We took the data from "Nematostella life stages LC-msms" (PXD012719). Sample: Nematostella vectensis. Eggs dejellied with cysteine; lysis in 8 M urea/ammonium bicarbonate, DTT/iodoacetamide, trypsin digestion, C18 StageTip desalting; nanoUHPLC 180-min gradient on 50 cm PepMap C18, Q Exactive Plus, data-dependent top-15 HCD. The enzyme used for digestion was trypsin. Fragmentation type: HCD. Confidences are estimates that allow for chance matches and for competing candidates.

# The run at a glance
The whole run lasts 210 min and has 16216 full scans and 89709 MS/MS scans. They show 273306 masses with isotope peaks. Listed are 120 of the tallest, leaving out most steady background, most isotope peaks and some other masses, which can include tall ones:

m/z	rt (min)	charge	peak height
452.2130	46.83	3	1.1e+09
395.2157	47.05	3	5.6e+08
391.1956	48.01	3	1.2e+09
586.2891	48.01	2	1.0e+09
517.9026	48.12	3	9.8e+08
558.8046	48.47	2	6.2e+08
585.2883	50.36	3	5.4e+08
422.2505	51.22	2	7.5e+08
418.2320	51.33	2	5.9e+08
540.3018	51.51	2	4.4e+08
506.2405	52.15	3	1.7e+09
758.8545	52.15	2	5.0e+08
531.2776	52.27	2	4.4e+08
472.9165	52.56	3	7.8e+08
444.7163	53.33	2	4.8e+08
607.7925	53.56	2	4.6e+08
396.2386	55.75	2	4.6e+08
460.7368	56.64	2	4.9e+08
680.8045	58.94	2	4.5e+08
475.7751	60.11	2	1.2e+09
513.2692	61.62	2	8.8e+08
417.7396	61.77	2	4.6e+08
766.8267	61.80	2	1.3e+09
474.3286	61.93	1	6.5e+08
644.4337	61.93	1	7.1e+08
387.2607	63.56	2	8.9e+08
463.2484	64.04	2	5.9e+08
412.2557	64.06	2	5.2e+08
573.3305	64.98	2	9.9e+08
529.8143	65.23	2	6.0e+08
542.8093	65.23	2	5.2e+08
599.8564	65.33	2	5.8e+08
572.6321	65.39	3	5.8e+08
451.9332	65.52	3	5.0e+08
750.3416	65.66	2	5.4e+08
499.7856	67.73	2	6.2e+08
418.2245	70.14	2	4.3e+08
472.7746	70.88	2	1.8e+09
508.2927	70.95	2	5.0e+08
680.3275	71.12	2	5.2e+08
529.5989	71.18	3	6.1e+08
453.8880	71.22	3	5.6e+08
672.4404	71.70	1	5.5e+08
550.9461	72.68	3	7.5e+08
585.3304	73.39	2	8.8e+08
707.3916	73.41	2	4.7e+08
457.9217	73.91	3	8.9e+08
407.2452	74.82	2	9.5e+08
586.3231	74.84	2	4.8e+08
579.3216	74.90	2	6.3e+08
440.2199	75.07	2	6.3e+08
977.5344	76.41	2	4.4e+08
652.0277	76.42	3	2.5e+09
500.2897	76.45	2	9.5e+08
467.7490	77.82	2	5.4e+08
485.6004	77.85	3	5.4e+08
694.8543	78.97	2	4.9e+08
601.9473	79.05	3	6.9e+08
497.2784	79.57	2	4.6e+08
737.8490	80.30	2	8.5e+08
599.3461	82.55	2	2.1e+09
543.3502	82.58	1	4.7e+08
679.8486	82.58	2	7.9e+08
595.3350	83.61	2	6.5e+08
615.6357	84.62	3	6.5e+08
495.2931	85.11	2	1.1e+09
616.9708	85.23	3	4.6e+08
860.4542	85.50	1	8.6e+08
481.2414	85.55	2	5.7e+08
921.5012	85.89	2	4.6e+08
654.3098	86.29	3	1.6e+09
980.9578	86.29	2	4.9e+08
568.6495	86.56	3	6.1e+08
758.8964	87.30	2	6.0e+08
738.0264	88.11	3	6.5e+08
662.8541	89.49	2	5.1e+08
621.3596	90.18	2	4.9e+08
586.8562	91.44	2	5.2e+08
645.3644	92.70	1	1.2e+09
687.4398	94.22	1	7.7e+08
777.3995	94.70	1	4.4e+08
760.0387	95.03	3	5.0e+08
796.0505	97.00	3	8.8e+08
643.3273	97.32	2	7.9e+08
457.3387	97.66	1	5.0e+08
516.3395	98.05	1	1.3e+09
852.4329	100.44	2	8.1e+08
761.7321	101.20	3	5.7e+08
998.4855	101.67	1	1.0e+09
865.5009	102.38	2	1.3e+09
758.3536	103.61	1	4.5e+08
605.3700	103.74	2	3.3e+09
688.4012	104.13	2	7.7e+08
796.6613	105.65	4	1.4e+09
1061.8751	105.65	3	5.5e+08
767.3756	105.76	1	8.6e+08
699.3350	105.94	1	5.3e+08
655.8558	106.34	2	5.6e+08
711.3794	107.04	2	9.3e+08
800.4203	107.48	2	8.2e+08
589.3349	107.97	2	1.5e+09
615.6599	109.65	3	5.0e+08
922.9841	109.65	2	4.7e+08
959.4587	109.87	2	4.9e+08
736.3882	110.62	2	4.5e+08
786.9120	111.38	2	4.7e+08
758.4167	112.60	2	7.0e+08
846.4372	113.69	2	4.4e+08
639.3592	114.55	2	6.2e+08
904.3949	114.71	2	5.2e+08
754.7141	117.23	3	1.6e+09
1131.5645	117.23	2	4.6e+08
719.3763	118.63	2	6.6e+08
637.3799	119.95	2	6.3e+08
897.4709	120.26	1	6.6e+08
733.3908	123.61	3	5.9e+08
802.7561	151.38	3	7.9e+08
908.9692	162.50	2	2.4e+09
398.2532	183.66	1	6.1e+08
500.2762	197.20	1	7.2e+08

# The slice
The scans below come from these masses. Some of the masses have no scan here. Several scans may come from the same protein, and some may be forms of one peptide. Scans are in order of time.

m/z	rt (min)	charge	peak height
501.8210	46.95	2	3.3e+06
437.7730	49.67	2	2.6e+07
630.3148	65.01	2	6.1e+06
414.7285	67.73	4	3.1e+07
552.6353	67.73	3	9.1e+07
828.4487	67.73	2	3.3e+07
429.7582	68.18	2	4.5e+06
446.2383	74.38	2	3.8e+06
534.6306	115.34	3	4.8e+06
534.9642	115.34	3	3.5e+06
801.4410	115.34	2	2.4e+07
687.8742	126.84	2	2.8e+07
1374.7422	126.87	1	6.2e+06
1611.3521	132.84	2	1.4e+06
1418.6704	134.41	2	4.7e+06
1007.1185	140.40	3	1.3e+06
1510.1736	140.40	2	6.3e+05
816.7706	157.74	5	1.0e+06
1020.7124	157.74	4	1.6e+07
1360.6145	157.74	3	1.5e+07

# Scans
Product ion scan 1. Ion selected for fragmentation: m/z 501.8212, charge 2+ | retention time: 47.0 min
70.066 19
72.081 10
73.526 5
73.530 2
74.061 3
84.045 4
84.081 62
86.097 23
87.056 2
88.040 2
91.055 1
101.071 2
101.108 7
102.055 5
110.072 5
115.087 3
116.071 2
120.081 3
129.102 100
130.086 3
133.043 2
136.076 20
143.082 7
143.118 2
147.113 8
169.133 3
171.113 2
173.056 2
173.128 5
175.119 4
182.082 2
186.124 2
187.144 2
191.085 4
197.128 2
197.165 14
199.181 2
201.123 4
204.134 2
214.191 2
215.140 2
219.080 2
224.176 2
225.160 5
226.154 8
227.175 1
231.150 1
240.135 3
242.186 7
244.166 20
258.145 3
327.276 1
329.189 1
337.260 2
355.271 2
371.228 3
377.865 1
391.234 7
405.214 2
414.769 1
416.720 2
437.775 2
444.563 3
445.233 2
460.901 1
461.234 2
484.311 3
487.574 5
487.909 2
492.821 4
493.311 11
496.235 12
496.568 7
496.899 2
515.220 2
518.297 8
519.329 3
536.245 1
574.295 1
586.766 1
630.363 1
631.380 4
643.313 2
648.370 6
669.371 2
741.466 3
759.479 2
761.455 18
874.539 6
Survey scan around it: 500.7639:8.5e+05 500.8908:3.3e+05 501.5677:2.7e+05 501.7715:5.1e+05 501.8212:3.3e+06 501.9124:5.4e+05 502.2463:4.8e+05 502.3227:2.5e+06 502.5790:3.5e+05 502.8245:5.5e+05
Proposed peptide: KIIEKFPK (prob. 99%)
Assigned peaks: [(147.113, "y1+"), (244.166, "y2+"), (391.234, "y3+"), (519.329, "y4+"), (648.370, "y5+"), (761.455, "y6+"), (874.539, "y7+"), (437.775, "y7++"), (242.186, "b2+"), (355.271, "b3+"), (484.311, "b4+"), (759.479, "b6+"), (129.102, "y1-H2O+"), (130.086, "y1-NH3+"), (226.154, "y2-H2O+"), (630.363, "y5-H2O+"), (224.176, "b2-H2O+"), (225.160, "b2-NH3+"), (337.260, "b3-H2O+"), (741.466, "b6-H2O+"), (101.108, "a1+"), (214.191, "a2+"), (327.276, "a3+"), (492.821, "precursor-H2O++"), (493.311, "precursor-NH3++"), (371.228, "int. IEK"), (405.214, "int. EKF"), (518.297, "int. IEKF"), (70.066, "Imm-P"), (84.045, "Imm-E-H2O"), (84.081, "Imm-K-NH3"), (86.097, "Imm-L/I"), (102.055, "Imm-E"), (120.081, "Imm-F")]

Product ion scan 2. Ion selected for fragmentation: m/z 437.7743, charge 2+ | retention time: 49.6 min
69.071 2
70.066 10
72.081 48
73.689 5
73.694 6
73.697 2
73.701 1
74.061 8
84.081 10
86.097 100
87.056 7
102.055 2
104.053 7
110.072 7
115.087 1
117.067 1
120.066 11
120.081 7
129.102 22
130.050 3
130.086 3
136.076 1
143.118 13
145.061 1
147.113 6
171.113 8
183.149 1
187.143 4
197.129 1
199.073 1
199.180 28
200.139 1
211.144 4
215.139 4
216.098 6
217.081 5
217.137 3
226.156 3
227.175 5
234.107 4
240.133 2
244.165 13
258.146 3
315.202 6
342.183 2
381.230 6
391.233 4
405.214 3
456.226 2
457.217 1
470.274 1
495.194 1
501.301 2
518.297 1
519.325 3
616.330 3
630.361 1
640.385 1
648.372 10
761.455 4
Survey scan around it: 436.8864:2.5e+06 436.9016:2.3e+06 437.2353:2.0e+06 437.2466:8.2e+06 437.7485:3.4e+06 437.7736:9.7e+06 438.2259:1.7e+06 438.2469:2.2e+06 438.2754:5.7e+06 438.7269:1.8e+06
Compared with scan 1, this peptide measures about 128.09 Da lighter. Shared peaks include that scan's y1+, y2+, y3+, y4+, y5+ and y6+. Moved by the same mass: that scan's b3+ to 227.175 (b2+ here).
Proposed peptide: IIEKFPK (prob. 99%)
Assigned peaks: [(147.113, "y1+"), (244.165, "y2+"), (391.233, "y3+"), (519.325, "y4+"), (648.372, "y5+"), (761.455, "y6+"), (381.230, "y6++"), (227.175, "b2+"), (129.102, "y1-H2O+"), (130.086, "y1-NH3+"), (226.156, "y2-H2O+"), (630.361, "y5-H2O+"), (199.180, "a2+"), (240.133, "int. EK-H2O"), (258.146, "int. EK"), (405.214, "int. EKF"), (518.297, "int. IEKF"), (70.066, "Imm-P"), (84.081, "Imm-K-NH3"), (86.097, "Imm-L/I"), (102.055, "Imm-E"), (120.081, "Imm-F")]

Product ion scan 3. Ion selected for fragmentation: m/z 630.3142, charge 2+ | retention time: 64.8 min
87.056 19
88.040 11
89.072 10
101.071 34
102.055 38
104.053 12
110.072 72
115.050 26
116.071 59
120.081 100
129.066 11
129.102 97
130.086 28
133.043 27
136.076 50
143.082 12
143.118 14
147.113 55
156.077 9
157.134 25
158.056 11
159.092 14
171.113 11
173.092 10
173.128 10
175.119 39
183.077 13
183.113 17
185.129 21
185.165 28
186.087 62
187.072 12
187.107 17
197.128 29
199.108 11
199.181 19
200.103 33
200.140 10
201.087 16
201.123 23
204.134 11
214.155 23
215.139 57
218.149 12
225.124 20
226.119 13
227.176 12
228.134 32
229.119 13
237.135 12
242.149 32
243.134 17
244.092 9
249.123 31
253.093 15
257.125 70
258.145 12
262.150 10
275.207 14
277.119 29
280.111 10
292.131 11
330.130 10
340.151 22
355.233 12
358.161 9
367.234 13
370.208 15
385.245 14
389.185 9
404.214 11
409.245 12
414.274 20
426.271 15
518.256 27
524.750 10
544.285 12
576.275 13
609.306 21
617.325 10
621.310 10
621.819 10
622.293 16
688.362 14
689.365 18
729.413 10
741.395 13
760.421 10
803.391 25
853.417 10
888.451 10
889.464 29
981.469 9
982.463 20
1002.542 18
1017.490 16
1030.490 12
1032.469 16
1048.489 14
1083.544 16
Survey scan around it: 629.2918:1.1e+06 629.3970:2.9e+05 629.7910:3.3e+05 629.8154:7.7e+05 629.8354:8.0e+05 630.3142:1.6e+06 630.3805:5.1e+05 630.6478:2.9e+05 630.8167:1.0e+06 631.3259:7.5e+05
Proposed peptide: EIDVDAVAQDGK (prob. 90%)
Assigned peaks: [(147.113, "y1+"), (204.134, "y2+"), (518.256, "y5+"), (617.325, "y6+"), (688.362, "y7+"), (803.391, "y8+"), (1017.490, "y10+"), (243.134, "b2+"), (358.161, "b3+"), (129.102, "y1-H2O+"), (130.086, "y1-NH3+"), (187.107, "y2-NH3+"), (225.124, "b2-H2O+"), (340.151, "b3-H2O+"), (102.055, "a1+"), (215.139, "a2+"), (621.310, "precursor-H2O++"), (88.040, "Imm-D"), (101.071, "Imm-Q")]

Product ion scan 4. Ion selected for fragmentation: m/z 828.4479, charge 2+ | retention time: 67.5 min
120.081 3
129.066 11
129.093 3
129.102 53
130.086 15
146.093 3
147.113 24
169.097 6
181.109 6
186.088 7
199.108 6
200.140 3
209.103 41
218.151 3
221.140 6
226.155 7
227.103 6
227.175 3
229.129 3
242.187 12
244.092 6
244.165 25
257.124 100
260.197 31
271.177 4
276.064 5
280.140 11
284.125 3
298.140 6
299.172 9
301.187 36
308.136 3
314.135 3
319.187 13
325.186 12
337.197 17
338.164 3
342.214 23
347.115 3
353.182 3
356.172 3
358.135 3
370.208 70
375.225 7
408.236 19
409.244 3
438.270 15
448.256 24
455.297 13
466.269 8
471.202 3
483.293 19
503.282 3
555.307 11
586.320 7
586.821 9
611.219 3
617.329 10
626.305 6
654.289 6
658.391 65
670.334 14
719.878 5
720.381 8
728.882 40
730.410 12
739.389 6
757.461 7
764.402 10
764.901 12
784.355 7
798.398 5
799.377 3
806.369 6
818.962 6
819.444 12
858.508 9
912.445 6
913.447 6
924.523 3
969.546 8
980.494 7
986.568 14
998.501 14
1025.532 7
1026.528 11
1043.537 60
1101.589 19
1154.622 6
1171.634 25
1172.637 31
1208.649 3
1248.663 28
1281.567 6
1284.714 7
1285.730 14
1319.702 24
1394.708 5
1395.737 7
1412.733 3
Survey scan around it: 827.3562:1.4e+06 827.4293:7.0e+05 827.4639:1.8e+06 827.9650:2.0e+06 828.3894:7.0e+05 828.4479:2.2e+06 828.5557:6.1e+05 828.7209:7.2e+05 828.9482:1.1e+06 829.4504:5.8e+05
Proposed peptide: KAHAFDQTVPLFGPK (prob. 99%)
Assigned peaks: [(147.113, "y1+"), (244.165, "y2+"), (301.187, "y3+"), (448.256, "y4+"), (658.391, "y6+"), (757.461, "y7+"), (858.508, "y8+"), (986.568, "y9+"), (1101.589, "y10+"), (1248.663, "y11+"), (1319.702, "y12+"), (728.882, "y13++"), (764.402, "y14++"), (200.140, "b2+"), (337.197, "b3+"), (408.236, "b4+"), (555.307, "b5+"), (670.334, "b6+"), (798.398, "b7+"), (998.501, "b9+"), (1208.649, "b11+"), (1412.733, "b13+"), (129.102, "y1-H2O+"), (130.086, "y1-NH3+"), (226.155, "y2-H2O+"), (969.546, "y9-NH3+"), (719.878, "y13-H2O++"), (319.187, "b3-H2O+"), (980.494, "b9-H2O+"), (819.444, "precursor-H2O++"), (280.140, "int. AHA"), (356.172, "int. HAF"), (471.202, "int. HAFD"), (120.081, "Imm-F"), (720.381, "y13-H2O++ 13C"), (764.901, "y14++ 13C")]
Likely co-fragmented peptide: AGQLIKPTDINQDLK/2 at m/z 827.46, with b2+ 129.066, b3+ 257.124, y2+ 260.197, b4+ 370.208, y3+ 375.225, b5+ 483.293, y4+ 503.282, y5+ 617.329, y6+ 730.410, y9+ 1043.537, y10+ 1171.634, y11+ 1284.714

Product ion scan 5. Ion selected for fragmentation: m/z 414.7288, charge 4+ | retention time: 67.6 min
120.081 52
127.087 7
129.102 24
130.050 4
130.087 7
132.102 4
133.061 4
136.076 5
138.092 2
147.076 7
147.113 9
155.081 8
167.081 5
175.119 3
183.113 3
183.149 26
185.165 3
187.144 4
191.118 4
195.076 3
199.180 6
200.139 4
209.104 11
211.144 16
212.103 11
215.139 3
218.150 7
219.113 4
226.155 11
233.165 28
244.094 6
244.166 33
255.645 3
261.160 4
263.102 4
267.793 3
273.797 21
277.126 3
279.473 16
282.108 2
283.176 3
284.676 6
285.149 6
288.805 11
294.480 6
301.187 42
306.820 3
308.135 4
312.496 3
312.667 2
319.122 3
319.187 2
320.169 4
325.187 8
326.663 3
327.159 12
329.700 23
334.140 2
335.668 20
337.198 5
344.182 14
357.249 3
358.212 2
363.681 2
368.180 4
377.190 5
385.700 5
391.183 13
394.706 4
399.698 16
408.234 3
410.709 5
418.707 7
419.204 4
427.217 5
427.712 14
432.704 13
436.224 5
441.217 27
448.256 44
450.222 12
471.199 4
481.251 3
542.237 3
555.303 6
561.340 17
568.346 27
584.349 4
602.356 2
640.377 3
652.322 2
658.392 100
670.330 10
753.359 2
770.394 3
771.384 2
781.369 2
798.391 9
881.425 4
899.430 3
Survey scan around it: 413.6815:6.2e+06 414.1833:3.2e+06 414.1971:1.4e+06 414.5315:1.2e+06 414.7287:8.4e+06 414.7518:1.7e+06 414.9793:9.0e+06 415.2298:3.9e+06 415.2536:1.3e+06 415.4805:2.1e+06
The same neutral mass as scan 4, in a different charge state and at about the same time. Shared peaks include that scan's b5+, b6+, b7+, y1+, y2+, y3+, y4+ and y6+.
Proposed peptide: KAHAFDQTVPLFGPK (prob. 99%)
Assigned peaks: [(147.113, "y1+"), (244.166, "y2+"), (301.187, "y3+"), (448.256, "y4+"), (561.340, "y5+"), (658.392, "y6+"), (329.700, "y6++"), (200.139, "b2+"), (337.198, "b3+"), (408.234, "b4+"), (555.303, "b5+"), (670.330, "b6+"), (335.668, "b6++"), (798.391, "b7+"), (399.698, "b7++"), (899.430, "b8+"), (450.222, "b8++"), (129.102, "y1-H2O+"), (130.087, "y1-NH3+"), (226.155, "y2-H2O+"), (283.176, "y3-H2O+"), (183.113, "b2-NH3+"), (319.187, "b3-H2O+"), (320.169, "b3-NH3+"), (652.322, "b6-H2O+"), (326.663, "b6-H2O++"), (327.159, "b6-NH3++"), (781.369, "b7-NH3+"), (391.183, "b7-NH3++"), (881.425, "b8-H2O+"), (441.217, "b8-H2O++"), (770.394, "a7+"), (127.087, "int. GP-CO"), (155.081, "int. GP"), (183.149, "int. PL-CO"), (191.118, "int. AF-CO"), (209.104, "int. AH"), (211.144, "int. PL"), (219.113, "int. AF"), (233.165, "int. LF-CO"), (244.094, "int. DQ"), (261.160, "int. LF"), (263.102, "int. FD"), (334.140, "int. AFD"), (358.212, "int. PLF"), (471.199, "int. HAFD"), (120.081, "Imm-F")]

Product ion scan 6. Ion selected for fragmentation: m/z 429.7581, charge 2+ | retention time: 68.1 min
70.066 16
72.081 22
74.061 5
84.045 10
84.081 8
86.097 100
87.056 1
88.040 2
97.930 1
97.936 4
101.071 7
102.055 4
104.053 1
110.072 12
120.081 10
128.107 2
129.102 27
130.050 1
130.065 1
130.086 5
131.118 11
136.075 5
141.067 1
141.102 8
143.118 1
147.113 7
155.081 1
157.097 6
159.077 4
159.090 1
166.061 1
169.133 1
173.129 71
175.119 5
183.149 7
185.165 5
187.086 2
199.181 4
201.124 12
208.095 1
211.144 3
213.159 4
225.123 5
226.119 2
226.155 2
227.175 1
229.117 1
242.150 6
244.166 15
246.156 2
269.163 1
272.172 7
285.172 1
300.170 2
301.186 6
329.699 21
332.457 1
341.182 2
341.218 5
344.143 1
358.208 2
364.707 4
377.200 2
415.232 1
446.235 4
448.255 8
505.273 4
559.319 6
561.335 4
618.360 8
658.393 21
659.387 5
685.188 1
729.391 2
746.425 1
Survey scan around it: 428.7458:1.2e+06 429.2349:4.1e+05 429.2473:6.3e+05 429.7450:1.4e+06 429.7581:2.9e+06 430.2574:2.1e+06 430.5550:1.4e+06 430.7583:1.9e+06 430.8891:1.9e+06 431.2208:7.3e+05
Compared with scan 4, the neutral mass is about 797.38 Da lighter. The peaks in common include scan 4's y1+, y2+, y3+, y4+ and y6+. Shifted by that mass: scan 4's b9+ to 201.124 (b2+ here).
Proposed peptide: TVPLFGPK (prob. 99%)
Assigned peaks: [(147.113, "y1+"), (244.166, "y2+"), (301.186, "y3+"), (448.255, "y4+"), (561.335, "y5+"), (658.393, "y6+"), (329.699, "y6++"), (201.124, "b2+"), (129.102, "y1-H2O+"), (130.086, "y1-NH3+"), (226.155, "y2-H2O+"), (74.061, "a1+"), (173.129, "a2+"), (155.081, "int. GP"), (183.149, "int. PL-CO"), (211.144, "int. PL"), (415.232, "int. PLFG"), (70.066, "Imm-P"), (72.081, "Imm-V"), (84.081, "Imm-K-NH3"), (86.097, "Imm-L/I"), (120.081, "Imm-F")]

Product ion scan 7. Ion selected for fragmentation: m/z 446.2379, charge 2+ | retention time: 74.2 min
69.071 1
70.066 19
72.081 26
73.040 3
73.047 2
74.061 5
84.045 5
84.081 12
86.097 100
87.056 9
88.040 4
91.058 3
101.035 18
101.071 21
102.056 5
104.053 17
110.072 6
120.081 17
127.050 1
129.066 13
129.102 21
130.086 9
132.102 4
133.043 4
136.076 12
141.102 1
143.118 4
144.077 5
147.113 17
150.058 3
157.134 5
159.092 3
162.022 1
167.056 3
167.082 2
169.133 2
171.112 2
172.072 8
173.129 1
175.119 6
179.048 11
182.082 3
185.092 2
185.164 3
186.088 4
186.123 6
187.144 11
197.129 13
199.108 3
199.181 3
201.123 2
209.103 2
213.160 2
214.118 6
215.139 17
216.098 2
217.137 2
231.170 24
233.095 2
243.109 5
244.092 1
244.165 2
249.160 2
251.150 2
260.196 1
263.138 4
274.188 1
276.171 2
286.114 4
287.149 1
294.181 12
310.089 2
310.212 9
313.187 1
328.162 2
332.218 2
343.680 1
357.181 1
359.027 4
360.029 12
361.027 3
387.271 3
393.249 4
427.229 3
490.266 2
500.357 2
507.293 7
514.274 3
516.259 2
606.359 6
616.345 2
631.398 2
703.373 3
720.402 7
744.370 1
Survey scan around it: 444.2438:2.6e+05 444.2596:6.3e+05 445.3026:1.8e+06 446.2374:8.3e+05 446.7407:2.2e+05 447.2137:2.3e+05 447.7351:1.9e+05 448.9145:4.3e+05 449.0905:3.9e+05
Proposed peptide: (carb)-GANVNVFK (prob. 85%); or none of these (prob. 15%)
Assigned peaks: [(147.113, "y1+"), (294.181, "y2+"), (393.249, "y3+"), (507.293, "y4+"), (606.359, "y5+"), (720.402, "y6+"), (101.035, "b1+"), (172.072, "b2+"), (286.114, "b3+"), (129.102, "y1-H2O+"), (130.086, "y1-NH3+"), (276.171, "y2-H2O+"), (490.266, "y4-NH3+"), (703.373, "y6-NH3+"), (73.040, "a1+"), (144.077, "a2+"), (313.187, "int. VNV"), (328.162, "int. NVN"), (427.229, "int. NVNV"), (72.081, "Imm-V"), (84.081, "Imm-K-NH3"), (87.056, "Imm-N"), (120.081, "Imm-F")]

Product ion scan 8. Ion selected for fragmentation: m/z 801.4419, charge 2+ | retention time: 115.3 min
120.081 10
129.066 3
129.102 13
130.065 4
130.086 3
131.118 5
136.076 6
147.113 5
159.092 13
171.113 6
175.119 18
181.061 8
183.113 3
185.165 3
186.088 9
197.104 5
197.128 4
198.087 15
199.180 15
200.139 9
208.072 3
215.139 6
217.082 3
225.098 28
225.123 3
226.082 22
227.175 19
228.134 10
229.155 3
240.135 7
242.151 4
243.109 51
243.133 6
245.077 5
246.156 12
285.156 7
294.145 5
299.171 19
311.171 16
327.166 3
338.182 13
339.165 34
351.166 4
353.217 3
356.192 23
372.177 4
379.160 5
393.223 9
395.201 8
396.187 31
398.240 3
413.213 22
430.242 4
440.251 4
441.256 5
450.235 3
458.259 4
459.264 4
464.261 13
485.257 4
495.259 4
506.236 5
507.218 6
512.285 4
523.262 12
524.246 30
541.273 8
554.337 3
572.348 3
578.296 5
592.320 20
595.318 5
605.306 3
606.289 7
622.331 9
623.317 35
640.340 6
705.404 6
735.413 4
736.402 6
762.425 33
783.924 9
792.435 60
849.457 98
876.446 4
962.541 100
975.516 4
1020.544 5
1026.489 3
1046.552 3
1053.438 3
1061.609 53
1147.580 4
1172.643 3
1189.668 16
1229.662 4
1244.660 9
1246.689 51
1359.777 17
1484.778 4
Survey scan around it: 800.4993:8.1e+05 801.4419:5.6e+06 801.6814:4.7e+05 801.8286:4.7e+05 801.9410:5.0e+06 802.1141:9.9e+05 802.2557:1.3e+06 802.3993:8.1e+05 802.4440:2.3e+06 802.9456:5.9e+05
Proposed peptide: QNLGQVISGIQAFAR (prob. 99%)
Assigned peaks: [(175.119, "y1+"), (246.156, "y2+"), (393.223, "y3+"), (464.261, "y4+"), (592.320, "y5+"), (705.404, "y6+"), (762.425, "y7+"), (849.457, "y8+"), (962.541, "y9+"), (1061.609, "y10+"), (1189.668, "y11+"), (1246.689, "y12+"), (1359.777, "y13+"), (243.109, "b2+"), (356.192, "b3+"), (413.213, "b4+"), (541.273, "b5+"), (640.340, "b6+"), (1172.643, "y11-NH3+"), (1229.662, "y12-NH3+"), (225.098, "b2-H2O+"), (226.082, "b2-NH3+"), (338.182, "b3-H2O+"), (339.165, "b3-NH3+"), (395.201, "b4-H2O+"), (396.187, "b4-NH3+"), (523.262, "b5-H2O+"), (524.246, "b5-NH3+"), (622.331, "b6-H2O+"), (623.317, "b6-NH3+"), (735.413, "b7-H2O+"), (736.402, "b7-NH3+"), (792.435, "precursor-H2O++"), (171.113, "int. LG"), (186.088, "int. GQ"), (200.139, "int. NL-CO"), (228.134, "int. NL"), (242.151, "int. IQ"), (285.156, "int. NLG"), (299.171, "int. LGQ"), (398.240, "int. LGQV"), (120.081, "Imm-F")]

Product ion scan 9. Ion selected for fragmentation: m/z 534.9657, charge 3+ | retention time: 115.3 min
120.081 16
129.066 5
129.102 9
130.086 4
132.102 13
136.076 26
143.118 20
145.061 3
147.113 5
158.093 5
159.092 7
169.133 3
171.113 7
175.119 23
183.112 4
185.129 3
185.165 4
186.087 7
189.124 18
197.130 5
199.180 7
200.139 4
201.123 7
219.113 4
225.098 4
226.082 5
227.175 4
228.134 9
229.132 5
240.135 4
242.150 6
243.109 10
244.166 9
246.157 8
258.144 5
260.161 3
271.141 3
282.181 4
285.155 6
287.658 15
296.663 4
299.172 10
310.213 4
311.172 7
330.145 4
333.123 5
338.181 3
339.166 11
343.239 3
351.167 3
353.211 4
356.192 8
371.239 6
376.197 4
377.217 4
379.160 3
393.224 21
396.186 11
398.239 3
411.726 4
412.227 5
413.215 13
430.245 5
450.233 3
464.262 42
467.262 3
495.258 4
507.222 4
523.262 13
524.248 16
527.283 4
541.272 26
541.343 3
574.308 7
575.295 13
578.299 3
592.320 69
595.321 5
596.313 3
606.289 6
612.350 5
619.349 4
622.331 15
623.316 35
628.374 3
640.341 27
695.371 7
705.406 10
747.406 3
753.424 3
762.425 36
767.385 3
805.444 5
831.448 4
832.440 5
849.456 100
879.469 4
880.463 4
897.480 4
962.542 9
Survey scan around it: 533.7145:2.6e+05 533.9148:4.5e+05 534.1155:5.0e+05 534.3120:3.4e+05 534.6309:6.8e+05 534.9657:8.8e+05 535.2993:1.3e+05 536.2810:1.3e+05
Proposed peptide: QNLGQVISGIQAFAR with an M+1 precursor (prob. 99%)
Assigned peaks: [(175.119, "y1+"), (246.157, "y2+"), (393.224, "y3+"), (464.262, "y4+"), (592.320, "y5+"), (296.663, "y5++"), (705.406, "y6+"), (762.425, "y7+"), (849.456, "y8+"), (962.542, "y9+"), (243.109, "b2+"), (356.192, "b3+"), (413.215, "b4+"), (541.272, "b5+"), (640.341, "b6+"), (753.424, "b7+"), (897.480, "b9+"), (158.093, "y1-NH3+"), (229.132, "y2-NH3+"), (376.197, "y3-NH3+"), (575.295, "y5-NH3+"), (831.448, "y8-H2O+"), (225.098, "b2-H2O+"), (226.082, "b2-NH3+"), (338.181, "b3-H2O+"), (339.166, "b3-NH3+"), (396.186, "b4-NH3+"), (523.262, "b5-H2O+"), (524.248, "b5-NH3+"), (622.331, "b6-H2O+"), (623.316, "b6-NH3+"), (879.469, "b9-H2O+"), (612.350, "a6+"), (143.118, "int. LG-CO"), (145.061, "int. SG"), (171.113, "int. LG"), (183.112, "int. IS-H2O"), (186.087, "int. GQ"), (200.139, "int. NL-CO"), (201.123, "int. IS"), (219.113, "int. AF"), (228.134, "int. NL"), (240.135, "int. ISG-H2O"), (242.150, "int. IQ"), (258.144, "int. ISG"), (285.155, "int. NLG"), (299.172, "int. LGQ"), (398.239, "int. LGQV"), (120.081, "Imm-F")]

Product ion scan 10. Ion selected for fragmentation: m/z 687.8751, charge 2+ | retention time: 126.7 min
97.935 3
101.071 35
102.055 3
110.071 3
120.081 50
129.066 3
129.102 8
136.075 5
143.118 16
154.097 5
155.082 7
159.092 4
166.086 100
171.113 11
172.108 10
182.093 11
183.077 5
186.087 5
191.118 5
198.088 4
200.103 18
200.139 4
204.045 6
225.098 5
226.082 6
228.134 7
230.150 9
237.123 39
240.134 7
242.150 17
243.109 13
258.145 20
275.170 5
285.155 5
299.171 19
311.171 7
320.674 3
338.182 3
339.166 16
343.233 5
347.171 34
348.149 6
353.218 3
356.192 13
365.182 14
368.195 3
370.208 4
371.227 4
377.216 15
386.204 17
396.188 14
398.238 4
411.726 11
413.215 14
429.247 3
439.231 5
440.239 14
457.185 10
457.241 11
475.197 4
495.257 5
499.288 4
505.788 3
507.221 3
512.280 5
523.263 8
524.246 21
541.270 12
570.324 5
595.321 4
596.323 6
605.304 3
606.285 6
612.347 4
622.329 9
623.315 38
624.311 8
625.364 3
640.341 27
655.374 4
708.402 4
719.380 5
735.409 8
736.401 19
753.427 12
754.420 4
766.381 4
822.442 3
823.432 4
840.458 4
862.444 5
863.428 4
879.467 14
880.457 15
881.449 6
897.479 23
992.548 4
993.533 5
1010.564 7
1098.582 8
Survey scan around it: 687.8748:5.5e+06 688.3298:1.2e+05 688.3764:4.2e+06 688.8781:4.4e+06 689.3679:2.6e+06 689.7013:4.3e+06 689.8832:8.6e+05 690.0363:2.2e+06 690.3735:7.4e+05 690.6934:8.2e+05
Against scan 8, the neutral mass is about 227.13 Da lighter. The peaks in common include scan 8's b2+, b3+, b4+, b5+ and b6+. Moved by the same mass: that scan's y3+ to 166.086 (y1+ here), y4+ to 237.123 (y2+ here), y5+ to 365.182 (y3+ here), y9+ to 735.409 (y7+ here).
Proposed peptide: QNLGQVISGIQAF (prob. 99%)
Assigned peaks: [(166.086, "y1+"), (237.123, "y2+"), (365.182, "y3+"), (735.409, "y7+"), (243.109, "b2+"), (356.192, "b3+"), (413.215, "b4+"), (541.270, "b5+"), (640.341, "b6+"), (753.427, "b7+"), (840.458, "b8+"), (897.479, "b9+"), (1010.564, "b10+"), (347.171, "y3-H2O+"), (225.098, "b2-H2O+"), (226.082, "b2-NH3+"), (338.182, "b3-H2O+"), (339.166, "b3-NH3+"), (396.188, "b4-NH3+"), (523.263, "b5-H2O+"), (524.246, "b5-NH3+"), (623.315, "b6-NH3+"), (736.401, "b7-NH3+"), (822.442, "b8-H2O+"), (823.432, "b8-NH3+"), (879.467, "b9-H2O+"), (880.457, "b9-NH3+"), (992.548, "b10-H2O+"), (993.533, "b10-NH3+"), (101.071, "a1+"), (612.347, "a6+"), (143.118, "int. LG-CO"), (171.113, "int. LG"), (172.108, "int. QA-CO"), (186.087, "int. GQ"), (200.103, "int. QA"), (200.139, "int. NL-CO"), (228.134, "int. NL"), (240.134, "int. ISG-H2O"), (242.150, "int. IQ"), (258.145, "int. ISG"), (285.155, "int. NLG"), (299.171, "int. LGQ"), (370.208, "int. GIQA"), (371.227, "int. ISGI"), (386.204, "int. SGIQ"), (398.238, "int. LGQV"), (120.081, "Imm-F")]

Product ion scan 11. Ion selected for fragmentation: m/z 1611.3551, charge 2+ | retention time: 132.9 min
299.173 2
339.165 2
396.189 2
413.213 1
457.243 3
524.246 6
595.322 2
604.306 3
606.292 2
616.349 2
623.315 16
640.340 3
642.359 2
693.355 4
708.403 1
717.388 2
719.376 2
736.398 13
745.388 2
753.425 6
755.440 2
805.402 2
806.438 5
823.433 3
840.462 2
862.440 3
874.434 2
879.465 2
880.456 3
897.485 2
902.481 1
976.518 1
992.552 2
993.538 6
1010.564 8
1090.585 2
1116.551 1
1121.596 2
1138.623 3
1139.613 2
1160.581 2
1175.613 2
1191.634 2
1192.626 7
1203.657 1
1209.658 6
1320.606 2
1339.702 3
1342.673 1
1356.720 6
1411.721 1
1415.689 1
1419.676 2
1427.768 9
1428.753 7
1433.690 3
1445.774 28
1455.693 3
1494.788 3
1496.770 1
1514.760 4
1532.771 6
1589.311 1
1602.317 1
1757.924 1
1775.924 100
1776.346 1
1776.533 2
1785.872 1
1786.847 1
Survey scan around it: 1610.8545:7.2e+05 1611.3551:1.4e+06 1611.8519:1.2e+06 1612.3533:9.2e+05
Proposed peptide: (pyro)-QNLGQVISGIQAFARKAHAFDQTVPLFGPK (prob. 90%)
Assigned peaks: [(339.165, "b3+"), (396.189, "b4+"), (524.246, "b5+"), (623.315, "b6+"), (736.398, "b7+"), (823.433, "b8+"), (880.456, "b9+"), (993.538, "b10+"), (1121.596, "b11+"), (1192.626, "b12+"), (1339.702, "b13+"), (1191.634, "y22-NH3++"), (606.292, "b6-NH3+"), (719.376, "b7-NH3+"), (862.440, "b9-H2O+"), (976.518, "b10-NH3+"), (1175.613, "b12-NH3+"), (595.322, "a6+"), (708.403, "a7+"), (299.173, "int. LGQ"), (413.213, "int. NLGQ")]

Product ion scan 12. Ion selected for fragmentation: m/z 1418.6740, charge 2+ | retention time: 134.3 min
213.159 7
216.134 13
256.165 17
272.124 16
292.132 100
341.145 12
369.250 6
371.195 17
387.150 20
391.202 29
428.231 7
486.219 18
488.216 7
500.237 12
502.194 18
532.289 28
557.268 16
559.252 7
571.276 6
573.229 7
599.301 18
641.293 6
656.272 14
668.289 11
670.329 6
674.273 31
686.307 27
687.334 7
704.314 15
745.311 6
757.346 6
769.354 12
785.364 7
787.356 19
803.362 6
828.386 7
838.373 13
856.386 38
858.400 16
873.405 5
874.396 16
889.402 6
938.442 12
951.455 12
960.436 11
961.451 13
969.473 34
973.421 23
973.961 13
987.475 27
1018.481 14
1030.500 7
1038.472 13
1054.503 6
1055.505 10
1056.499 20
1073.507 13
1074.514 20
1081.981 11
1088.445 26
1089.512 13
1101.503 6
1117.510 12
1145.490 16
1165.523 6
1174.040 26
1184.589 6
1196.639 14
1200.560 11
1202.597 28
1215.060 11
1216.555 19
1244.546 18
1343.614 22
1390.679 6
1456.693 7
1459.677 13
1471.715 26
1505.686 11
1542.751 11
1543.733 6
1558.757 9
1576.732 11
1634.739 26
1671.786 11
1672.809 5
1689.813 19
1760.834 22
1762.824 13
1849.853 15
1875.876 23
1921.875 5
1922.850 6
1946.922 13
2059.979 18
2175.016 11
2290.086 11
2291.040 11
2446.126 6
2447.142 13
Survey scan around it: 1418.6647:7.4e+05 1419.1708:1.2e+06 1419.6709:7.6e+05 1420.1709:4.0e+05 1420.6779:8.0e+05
Proposed peptide: IAWGEETSLSKPGDAFADALDDGVVLC(cam) (prob. 99%)
Assigned peaks: [(292.132, "y2+"), (391.202, "y3+"), (961.451, "y9+"), (1634.739, "y16+"), (1762.824, "y17+"), (1849.853, "y18+"), (428.231, "b4+"), (557.268, "b5+"), (686.307, "b6+"), (787.356, "b7+"), (874.396, "b8+"), (987.475, "b9+"), (1074.514, "b10+"), (1202.597, "b11+"), (1471.715, "b14+"), (1542.751, "b15+"), (1689.813, "b16+"), (1760.834, "b17+"), (1875.876, "b18+"), (938.442, "b18++"), (1946.922, "b19+"), (973.961, "b19++"), (2059.979, "b20+"), (1030.500, "b20++"), (2175.016, "b21+"), (2290.086, "b22+"), (1174.040, "b23++"), (2446.126, "b24+"), (873.405, "y17-NH3++"), (769.354, "b7-H2O+"), (856.386, "b8-H2O+"), (969.473, "b9-H2O+"), (1056.499, "b10-H2O+"), (1184.589, "b11-H2O+"), (670.329, "b13-NH3++"), (1671.786, "b16-H2O+"), (1672.809, "b16-NH3+"), (1165.523, "b23-NH3++"), (1215.060, "b24-NH3++"), (213.159, "int. VL"), (216.134, "int. SK"), (256.165, "int. GVV"), (272.124, "int. DGV"), (341.145, "int. PGDA"), (369.250, "int. GVVL"), (371.195, "int. ADAL"), (387.150, "int. DDGV"), (488.216, "int. PGDAF"), (502.194, "int. WGEE"), (559.252, "int. PGDAFA"), (2447.142, "b24+ 13C")]

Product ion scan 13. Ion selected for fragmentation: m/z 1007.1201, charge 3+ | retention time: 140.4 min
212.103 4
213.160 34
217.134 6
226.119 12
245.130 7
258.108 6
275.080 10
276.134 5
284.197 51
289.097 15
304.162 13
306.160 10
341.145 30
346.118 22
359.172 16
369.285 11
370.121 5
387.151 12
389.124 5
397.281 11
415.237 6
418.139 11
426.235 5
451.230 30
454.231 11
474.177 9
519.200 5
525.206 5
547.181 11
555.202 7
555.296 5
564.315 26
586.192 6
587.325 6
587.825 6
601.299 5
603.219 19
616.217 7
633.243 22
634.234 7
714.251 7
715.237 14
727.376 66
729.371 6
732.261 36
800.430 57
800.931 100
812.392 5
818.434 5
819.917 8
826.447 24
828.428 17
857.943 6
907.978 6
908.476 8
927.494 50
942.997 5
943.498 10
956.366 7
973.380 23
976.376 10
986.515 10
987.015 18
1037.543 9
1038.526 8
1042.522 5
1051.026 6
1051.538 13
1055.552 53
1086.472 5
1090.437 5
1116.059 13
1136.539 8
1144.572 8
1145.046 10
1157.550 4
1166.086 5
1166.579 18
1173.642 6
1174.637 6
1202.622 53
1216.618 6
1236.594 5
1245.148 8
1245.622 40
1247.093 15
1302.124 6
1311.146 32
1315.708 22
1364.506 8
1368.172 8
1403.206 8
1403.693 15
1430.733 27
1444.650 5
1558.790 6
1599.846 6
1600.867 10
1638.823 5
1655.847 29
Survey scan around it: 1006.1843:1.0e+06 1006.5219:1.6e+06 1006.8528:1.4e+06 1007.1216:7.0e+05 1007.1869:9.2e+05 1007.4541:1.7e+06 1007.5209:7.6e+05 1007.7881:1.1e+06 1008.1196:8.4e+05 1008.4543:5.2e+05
Proposed peptide: NAC(cam)QEEPFNC(cam)NPQDLFQTVYLFER (prob. 99%)
Assigned peaks: [(304.162, "y2+"), (451.230, "y3+"), (226.119, "y3++"), (564.315, "y4+"), (727.376, "y5+"), (826.447, "y6+"), (927.494, "y7+"), (1055.552, "y8+"), (1202.622, "y9+"), (1315.708, "y10+"), (1430.733, "y11+"), (1558.790, "y12+"), (1655.847, "y13+"), (828.428, "y13++"), (346.118, "b3+"), (474.177, "b4+"), (603.219, "b5+"), (732.261, "b6+"), (976.376, "b8+"), (1090.437, "b9+"), (1364.506, "b11+"), (1037.543, "y8-H2O+"), (1038.526, "y8-NH3+"), (1638.823, "y13-NH3+"), (819.917, "y13-NH3++"), (1444.650, "y23-NH3++"), (586.192, "b5-NH3+"), (714.251, "b6-H2O+"), (715.237, "b6-NH3+"), (212.103, "int. NP"), (217.134, "int. PF-CO"), (245.130, "int. PF"), (258.108, "int. QE"), (275.080, "int. NC(cam)"), (276.134, "int. FQ"), (289.097, "int. C(cam)Q"), (341.145, "int. PQD"), (359.172, "int. PFN"), (387.151, "int. QEE"), (389.124, "int. NC(cam)N"), (418.139, "int. C(cam)QE"), (454.231, "int. PQDL"), (519.200, "int. PFNC(cam)"), (547.181, "int. C(cam)QEE"), (601.299, "int. PQDLF"), (633.243, "int. PFNC(cam)N")]

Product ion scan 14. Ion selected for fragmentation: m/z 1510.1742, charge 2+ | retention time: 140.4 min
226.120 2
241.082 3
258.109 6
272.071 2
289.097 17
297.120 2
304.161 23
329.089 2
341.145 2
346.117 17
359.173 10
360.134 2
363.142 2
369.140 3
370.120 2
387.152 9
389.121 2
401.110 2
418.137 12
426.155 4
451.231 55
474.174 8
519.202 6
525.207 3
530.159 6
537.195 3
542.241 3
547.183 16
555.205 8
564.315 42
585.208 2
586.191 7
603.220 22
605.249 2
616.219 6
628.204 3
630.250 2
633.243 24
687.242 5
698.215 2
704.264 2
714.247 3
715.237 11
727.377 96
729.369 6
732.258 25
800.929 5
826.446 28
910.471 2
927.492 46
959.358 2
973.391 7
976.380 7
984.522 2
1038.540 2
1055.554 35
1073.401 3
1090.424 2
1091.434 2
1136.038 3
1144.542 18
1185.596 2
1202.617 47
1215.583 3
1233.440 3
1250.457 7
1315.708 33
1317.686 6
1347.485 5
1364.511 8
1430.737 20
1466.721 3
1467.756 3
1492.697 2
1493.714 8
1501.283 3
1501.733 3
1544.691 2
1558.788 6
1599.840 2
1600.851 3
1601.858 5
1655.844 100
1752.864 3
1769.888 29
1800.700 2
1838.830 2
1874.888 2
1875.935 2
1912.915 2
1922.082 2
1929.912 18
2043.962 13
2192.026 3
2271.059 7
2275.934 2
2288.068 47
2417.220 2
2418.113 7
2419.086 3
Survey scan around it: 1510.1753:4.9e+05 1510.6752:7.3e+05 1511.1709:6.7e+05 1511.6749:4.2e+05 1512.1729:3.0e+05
The same neutral mass as scan 13, in a different charge state and at about the same time. Shared peaks include scan 13's y6+, y7+, y8+, y9+, y10+, y11+, y12+ and y13+.
Proposed peptide: NAC(cam)QEEPFNC(cam)NPQDLFQTVYLFER (prob. 99%)
Assigned peaks: [(304.161, "y2+"), (451.231, "y3+"), (564.315, "y4+"), (727.377, "y5+"), (826.446, "y6+"), (927.492, "y7+"), (1055.554, "y8+"), (1202.617, "y9+"), (1315.708, "y10+"), (1430.737, "y11+"), (1558.788, "y12+"), (1655.844, "y13+"), (1769.888, "y14+"), (1929.912, "y15+"), (2043.962, "y16+"), (2288.068, "y18+"), (1144.542, "y18++"), (346.117, "b3+"), (474.174, "b4+"), (603.220, "b5+"), (732.258, "b6+"), (976.380, "b8+"), (1090.424, "b9+"), (1250.457, "b10+"), (1364.511, "b11+"), (910.471, "y7-NH3+"), (1185.596, "y9-NH3+"), (1752.864, "y14-NH3+"), (2271.059, "y18-NH3+"), (1136.038, "y18-NH3++"), (329.089, "b3-NH3+"), (585.208, "b5-H2O+"), (586.191, "b5-NH3+"), (714.247, "b6-H2O+"), (715.237, "b6-NH3+"), (959.358, "b8-NH3+"), (1073.401, "b9-NH3+"), (1233.440, "b10-NH3+"), (1347.485, "b11-NH3+"), (1800.700, "b15-NH3+"), (2275.934, "b19-NH3+"), (704.264, "a6+"), (226.120, "int. PQ"), (258.109, "int. QE"), (289.097, "int. C(cam)Q"), (341.145, "int. PQD"), (359.173, "int. PFN"), (360.134, "int. AC(cam)Q"), (369.140, "int. QEE-H2O"), (387.152, "int. QEE"), (389.121, "int. NC(cam)N"), (418.137, "int. C(cam)QE"), (519.202, "int. PFNC(cam)"), (547.183, "int. C(cam)QEE"), (633.243, "int. PFNC(cam)N"), (1091.434, "b9+ 13C")]

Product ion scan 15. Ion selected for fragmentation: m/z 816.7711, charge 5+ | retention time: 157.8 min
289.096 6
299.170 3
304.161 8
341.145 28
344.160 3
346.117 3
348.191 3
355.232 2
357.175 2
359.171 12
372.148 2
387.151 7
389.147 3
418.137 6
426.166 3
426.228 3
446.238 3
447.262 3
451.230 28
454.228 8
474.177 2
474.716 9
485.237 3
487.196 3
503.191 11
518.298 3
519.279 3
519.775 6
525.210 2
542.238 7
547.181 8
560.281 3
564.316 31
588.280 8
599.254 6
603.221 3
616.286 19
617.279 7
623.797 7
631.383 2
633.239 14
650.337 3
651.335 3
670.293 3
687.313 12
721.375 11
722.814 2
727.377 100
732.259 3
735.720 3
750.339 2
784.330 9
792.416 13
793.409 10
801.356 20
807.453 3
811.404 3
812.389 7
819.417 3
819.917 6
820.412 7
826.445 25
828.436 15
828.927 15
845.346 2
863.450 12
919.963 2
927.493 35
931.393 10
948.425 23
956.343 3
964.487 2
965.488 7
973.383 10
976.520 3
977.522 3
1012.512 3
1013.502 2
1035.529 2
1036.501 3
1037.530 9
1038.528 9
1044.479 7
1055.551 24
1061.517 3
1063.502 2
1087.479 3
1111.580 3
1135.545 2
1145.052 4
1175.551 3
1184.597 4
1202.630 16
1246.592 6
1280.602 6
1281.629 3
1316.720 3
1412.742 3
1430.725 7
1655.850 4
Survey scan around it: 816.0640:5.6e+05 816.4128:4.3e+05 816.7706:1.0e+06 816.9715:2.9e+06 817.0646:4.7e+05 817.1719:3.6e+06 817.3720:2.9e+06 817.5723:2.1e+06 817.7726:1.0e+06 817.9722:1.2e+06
Compared with scan 13, this peptide measures about 1060.48 Da heavier. Shared peaks include scan 13's y5+, y6+, y7+, y8+, y9+, y11+, y13+ and y13++.
Proposed peptide: MQENIANFLNAC(cam)QEEPFNC(cam)NPQDLFQTVYLFER (prob. 99%)
Assigned peaks: [(304.161, "y2+"), (451.230, "y3+"), (564.316, "y4+"), (727.377, "y5+"), (826.445, "y6+"), (927.493, "y7+"), (1055.551, "y8+"), (1202.630, "y9+"), (1430.725, "y11+"), (1655.850, "y13+"), (828.436, "y13++"), (389.147, "b3+"), (503.191, "b4+"), (616.286, "b5+"), (687.313, "b6+"), (801.356, "b7+"), (948.425, "b8+"), (1061.517, "b9+"), (1175.551, "b10+"), (1246.592, "b11+"), (1037.530, "y8-H2O+"), (1038.528, "y8-NH3+"), (519.279, "y8-H2O++"), (519.775, "y8-NH3++"), (1184.597, "y9-H2O+"), (1412.742, "y11-H2O+"), (819.417, "y13-H2O++"), (819.917, "y13-NH3++"), (1135.545, "y18-H2O++"), (599.254, "b5-NH3+"), (670.293, "b6-NH3+"), (784.330, "b7-NH3+"), (931.393, "b8-NH3+"), (1044.479, "b9-NH3+"), (588.280, "a5+"), (289.096, "int. C(cam)Q"), (299.170, "int. NIA"), (341.145, "int. PQD"), (346.117, "int. NAC(cam)"), (357.175, "int. ENI"), (359.171, "int. PFN"), (387.151, "int. QEE"), (418.137, "int. C(cam)QE"), (446.238, "int. IANF"), (454.228, "int. PQDL"), (474.177, "int. NAC(cam)Q"), (485.237, "int. QENI"), (547.181, "int. C(cam)QEE"), (820.412, "y13-NH3++ 13C")]

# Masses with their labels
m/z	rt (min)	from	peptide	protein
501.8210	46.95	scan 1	KIIEKFPK	Uncharacterized protein (A7RPE6)
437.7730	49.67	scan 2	IIEKFPK	Uncharacterized protein (A7RPE6)
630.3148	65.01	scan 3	EIDVDAVAQDGK	Multifunctional protein CAD (A7SF31)
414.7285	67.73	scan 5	KAHAFDQTVPLFGPK	Uncharacterized protein (A7RPE6)
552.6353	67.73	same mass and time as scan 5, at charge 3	KAHAFDQTVPLFGPK	Uncharacterized protein (A7RPE6)
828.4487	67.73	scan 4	KAHAFDQTVPLFGPK	Uncharacterized protein (A7RPE6)
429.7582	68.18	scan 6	TVPLFGPK	Uncharacterized protein (A7RPE6)
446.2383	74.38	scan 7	(carb)-GANVNVFK	Uncharacterized protein (A7RPE6)
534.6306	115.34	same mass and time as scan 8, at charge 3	QNLGQVISGIQAFAR	Uncharacterized protein (A7RPE6)
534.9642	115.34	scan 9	QNLGQVISGIQAFAR with an M+1 precursor	Uncharacterized protein (A7RPE6)
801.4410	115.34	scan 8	QNLGQVISGIQAFAR	Uncharacterized protein (A7RPE6)
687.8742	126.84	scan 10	QNLGQVISGIQAF	Uncharacterized protein (A7RPE6)
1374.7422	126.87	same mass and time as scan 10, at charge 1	QNLGQVISGIQAF	Uncharacterized protein (A7RPE6)
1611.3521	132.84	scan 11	(pyro)-QNLGQVISGIQAFARKAHAFDQTVPLFGPK	Uncharacterized protein (A7RPE6)
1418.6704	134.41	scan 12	IAWGEETSLSKPGDAFADALDDGVVLC(cam)	Uncharacterized protein (A7RPE6)
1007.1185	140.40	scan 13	NAC(cam)QEEPFNC(cam)NPQDLFQTVYLFER	Uncharacterized protein (A7RPE6)
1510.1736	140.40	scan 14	NAC(cam)QEEPFNC(cam)NPQDLFQTVYLFER	Uncharacterized protein (A7RPE6)
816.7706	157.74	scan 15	MQENIANFLNAC(cam)QEEPFNC(cam)NPQDLFQTVYLFER	Uncharacterized protein (A7RPE6)
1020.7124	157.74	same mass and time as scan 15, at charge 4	MQENIANFLNAC(cam)QEEPFNC(cam)NPQDLFQTVYLFER	Uncharacterized protein (A7RPE6)
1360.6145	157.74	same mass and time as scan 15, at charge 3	MQENIANFLNAC(cam)QEEPFNC(cam)NPQDLFQTVYLFER	Uncharacterized protein (A7RPE6)

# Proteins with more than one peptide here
- Scans 1, 2, 4, 5, 6, 7, 8, 9, 10, 11, 12, 13, 14 and 15: 11 peptides of Uncharacterized protein (NEMVEDRAFT_v1g200105, A7RPE6). These scans cover residues 28-35, 53-79 and 1173-1243 of its 1263 residues.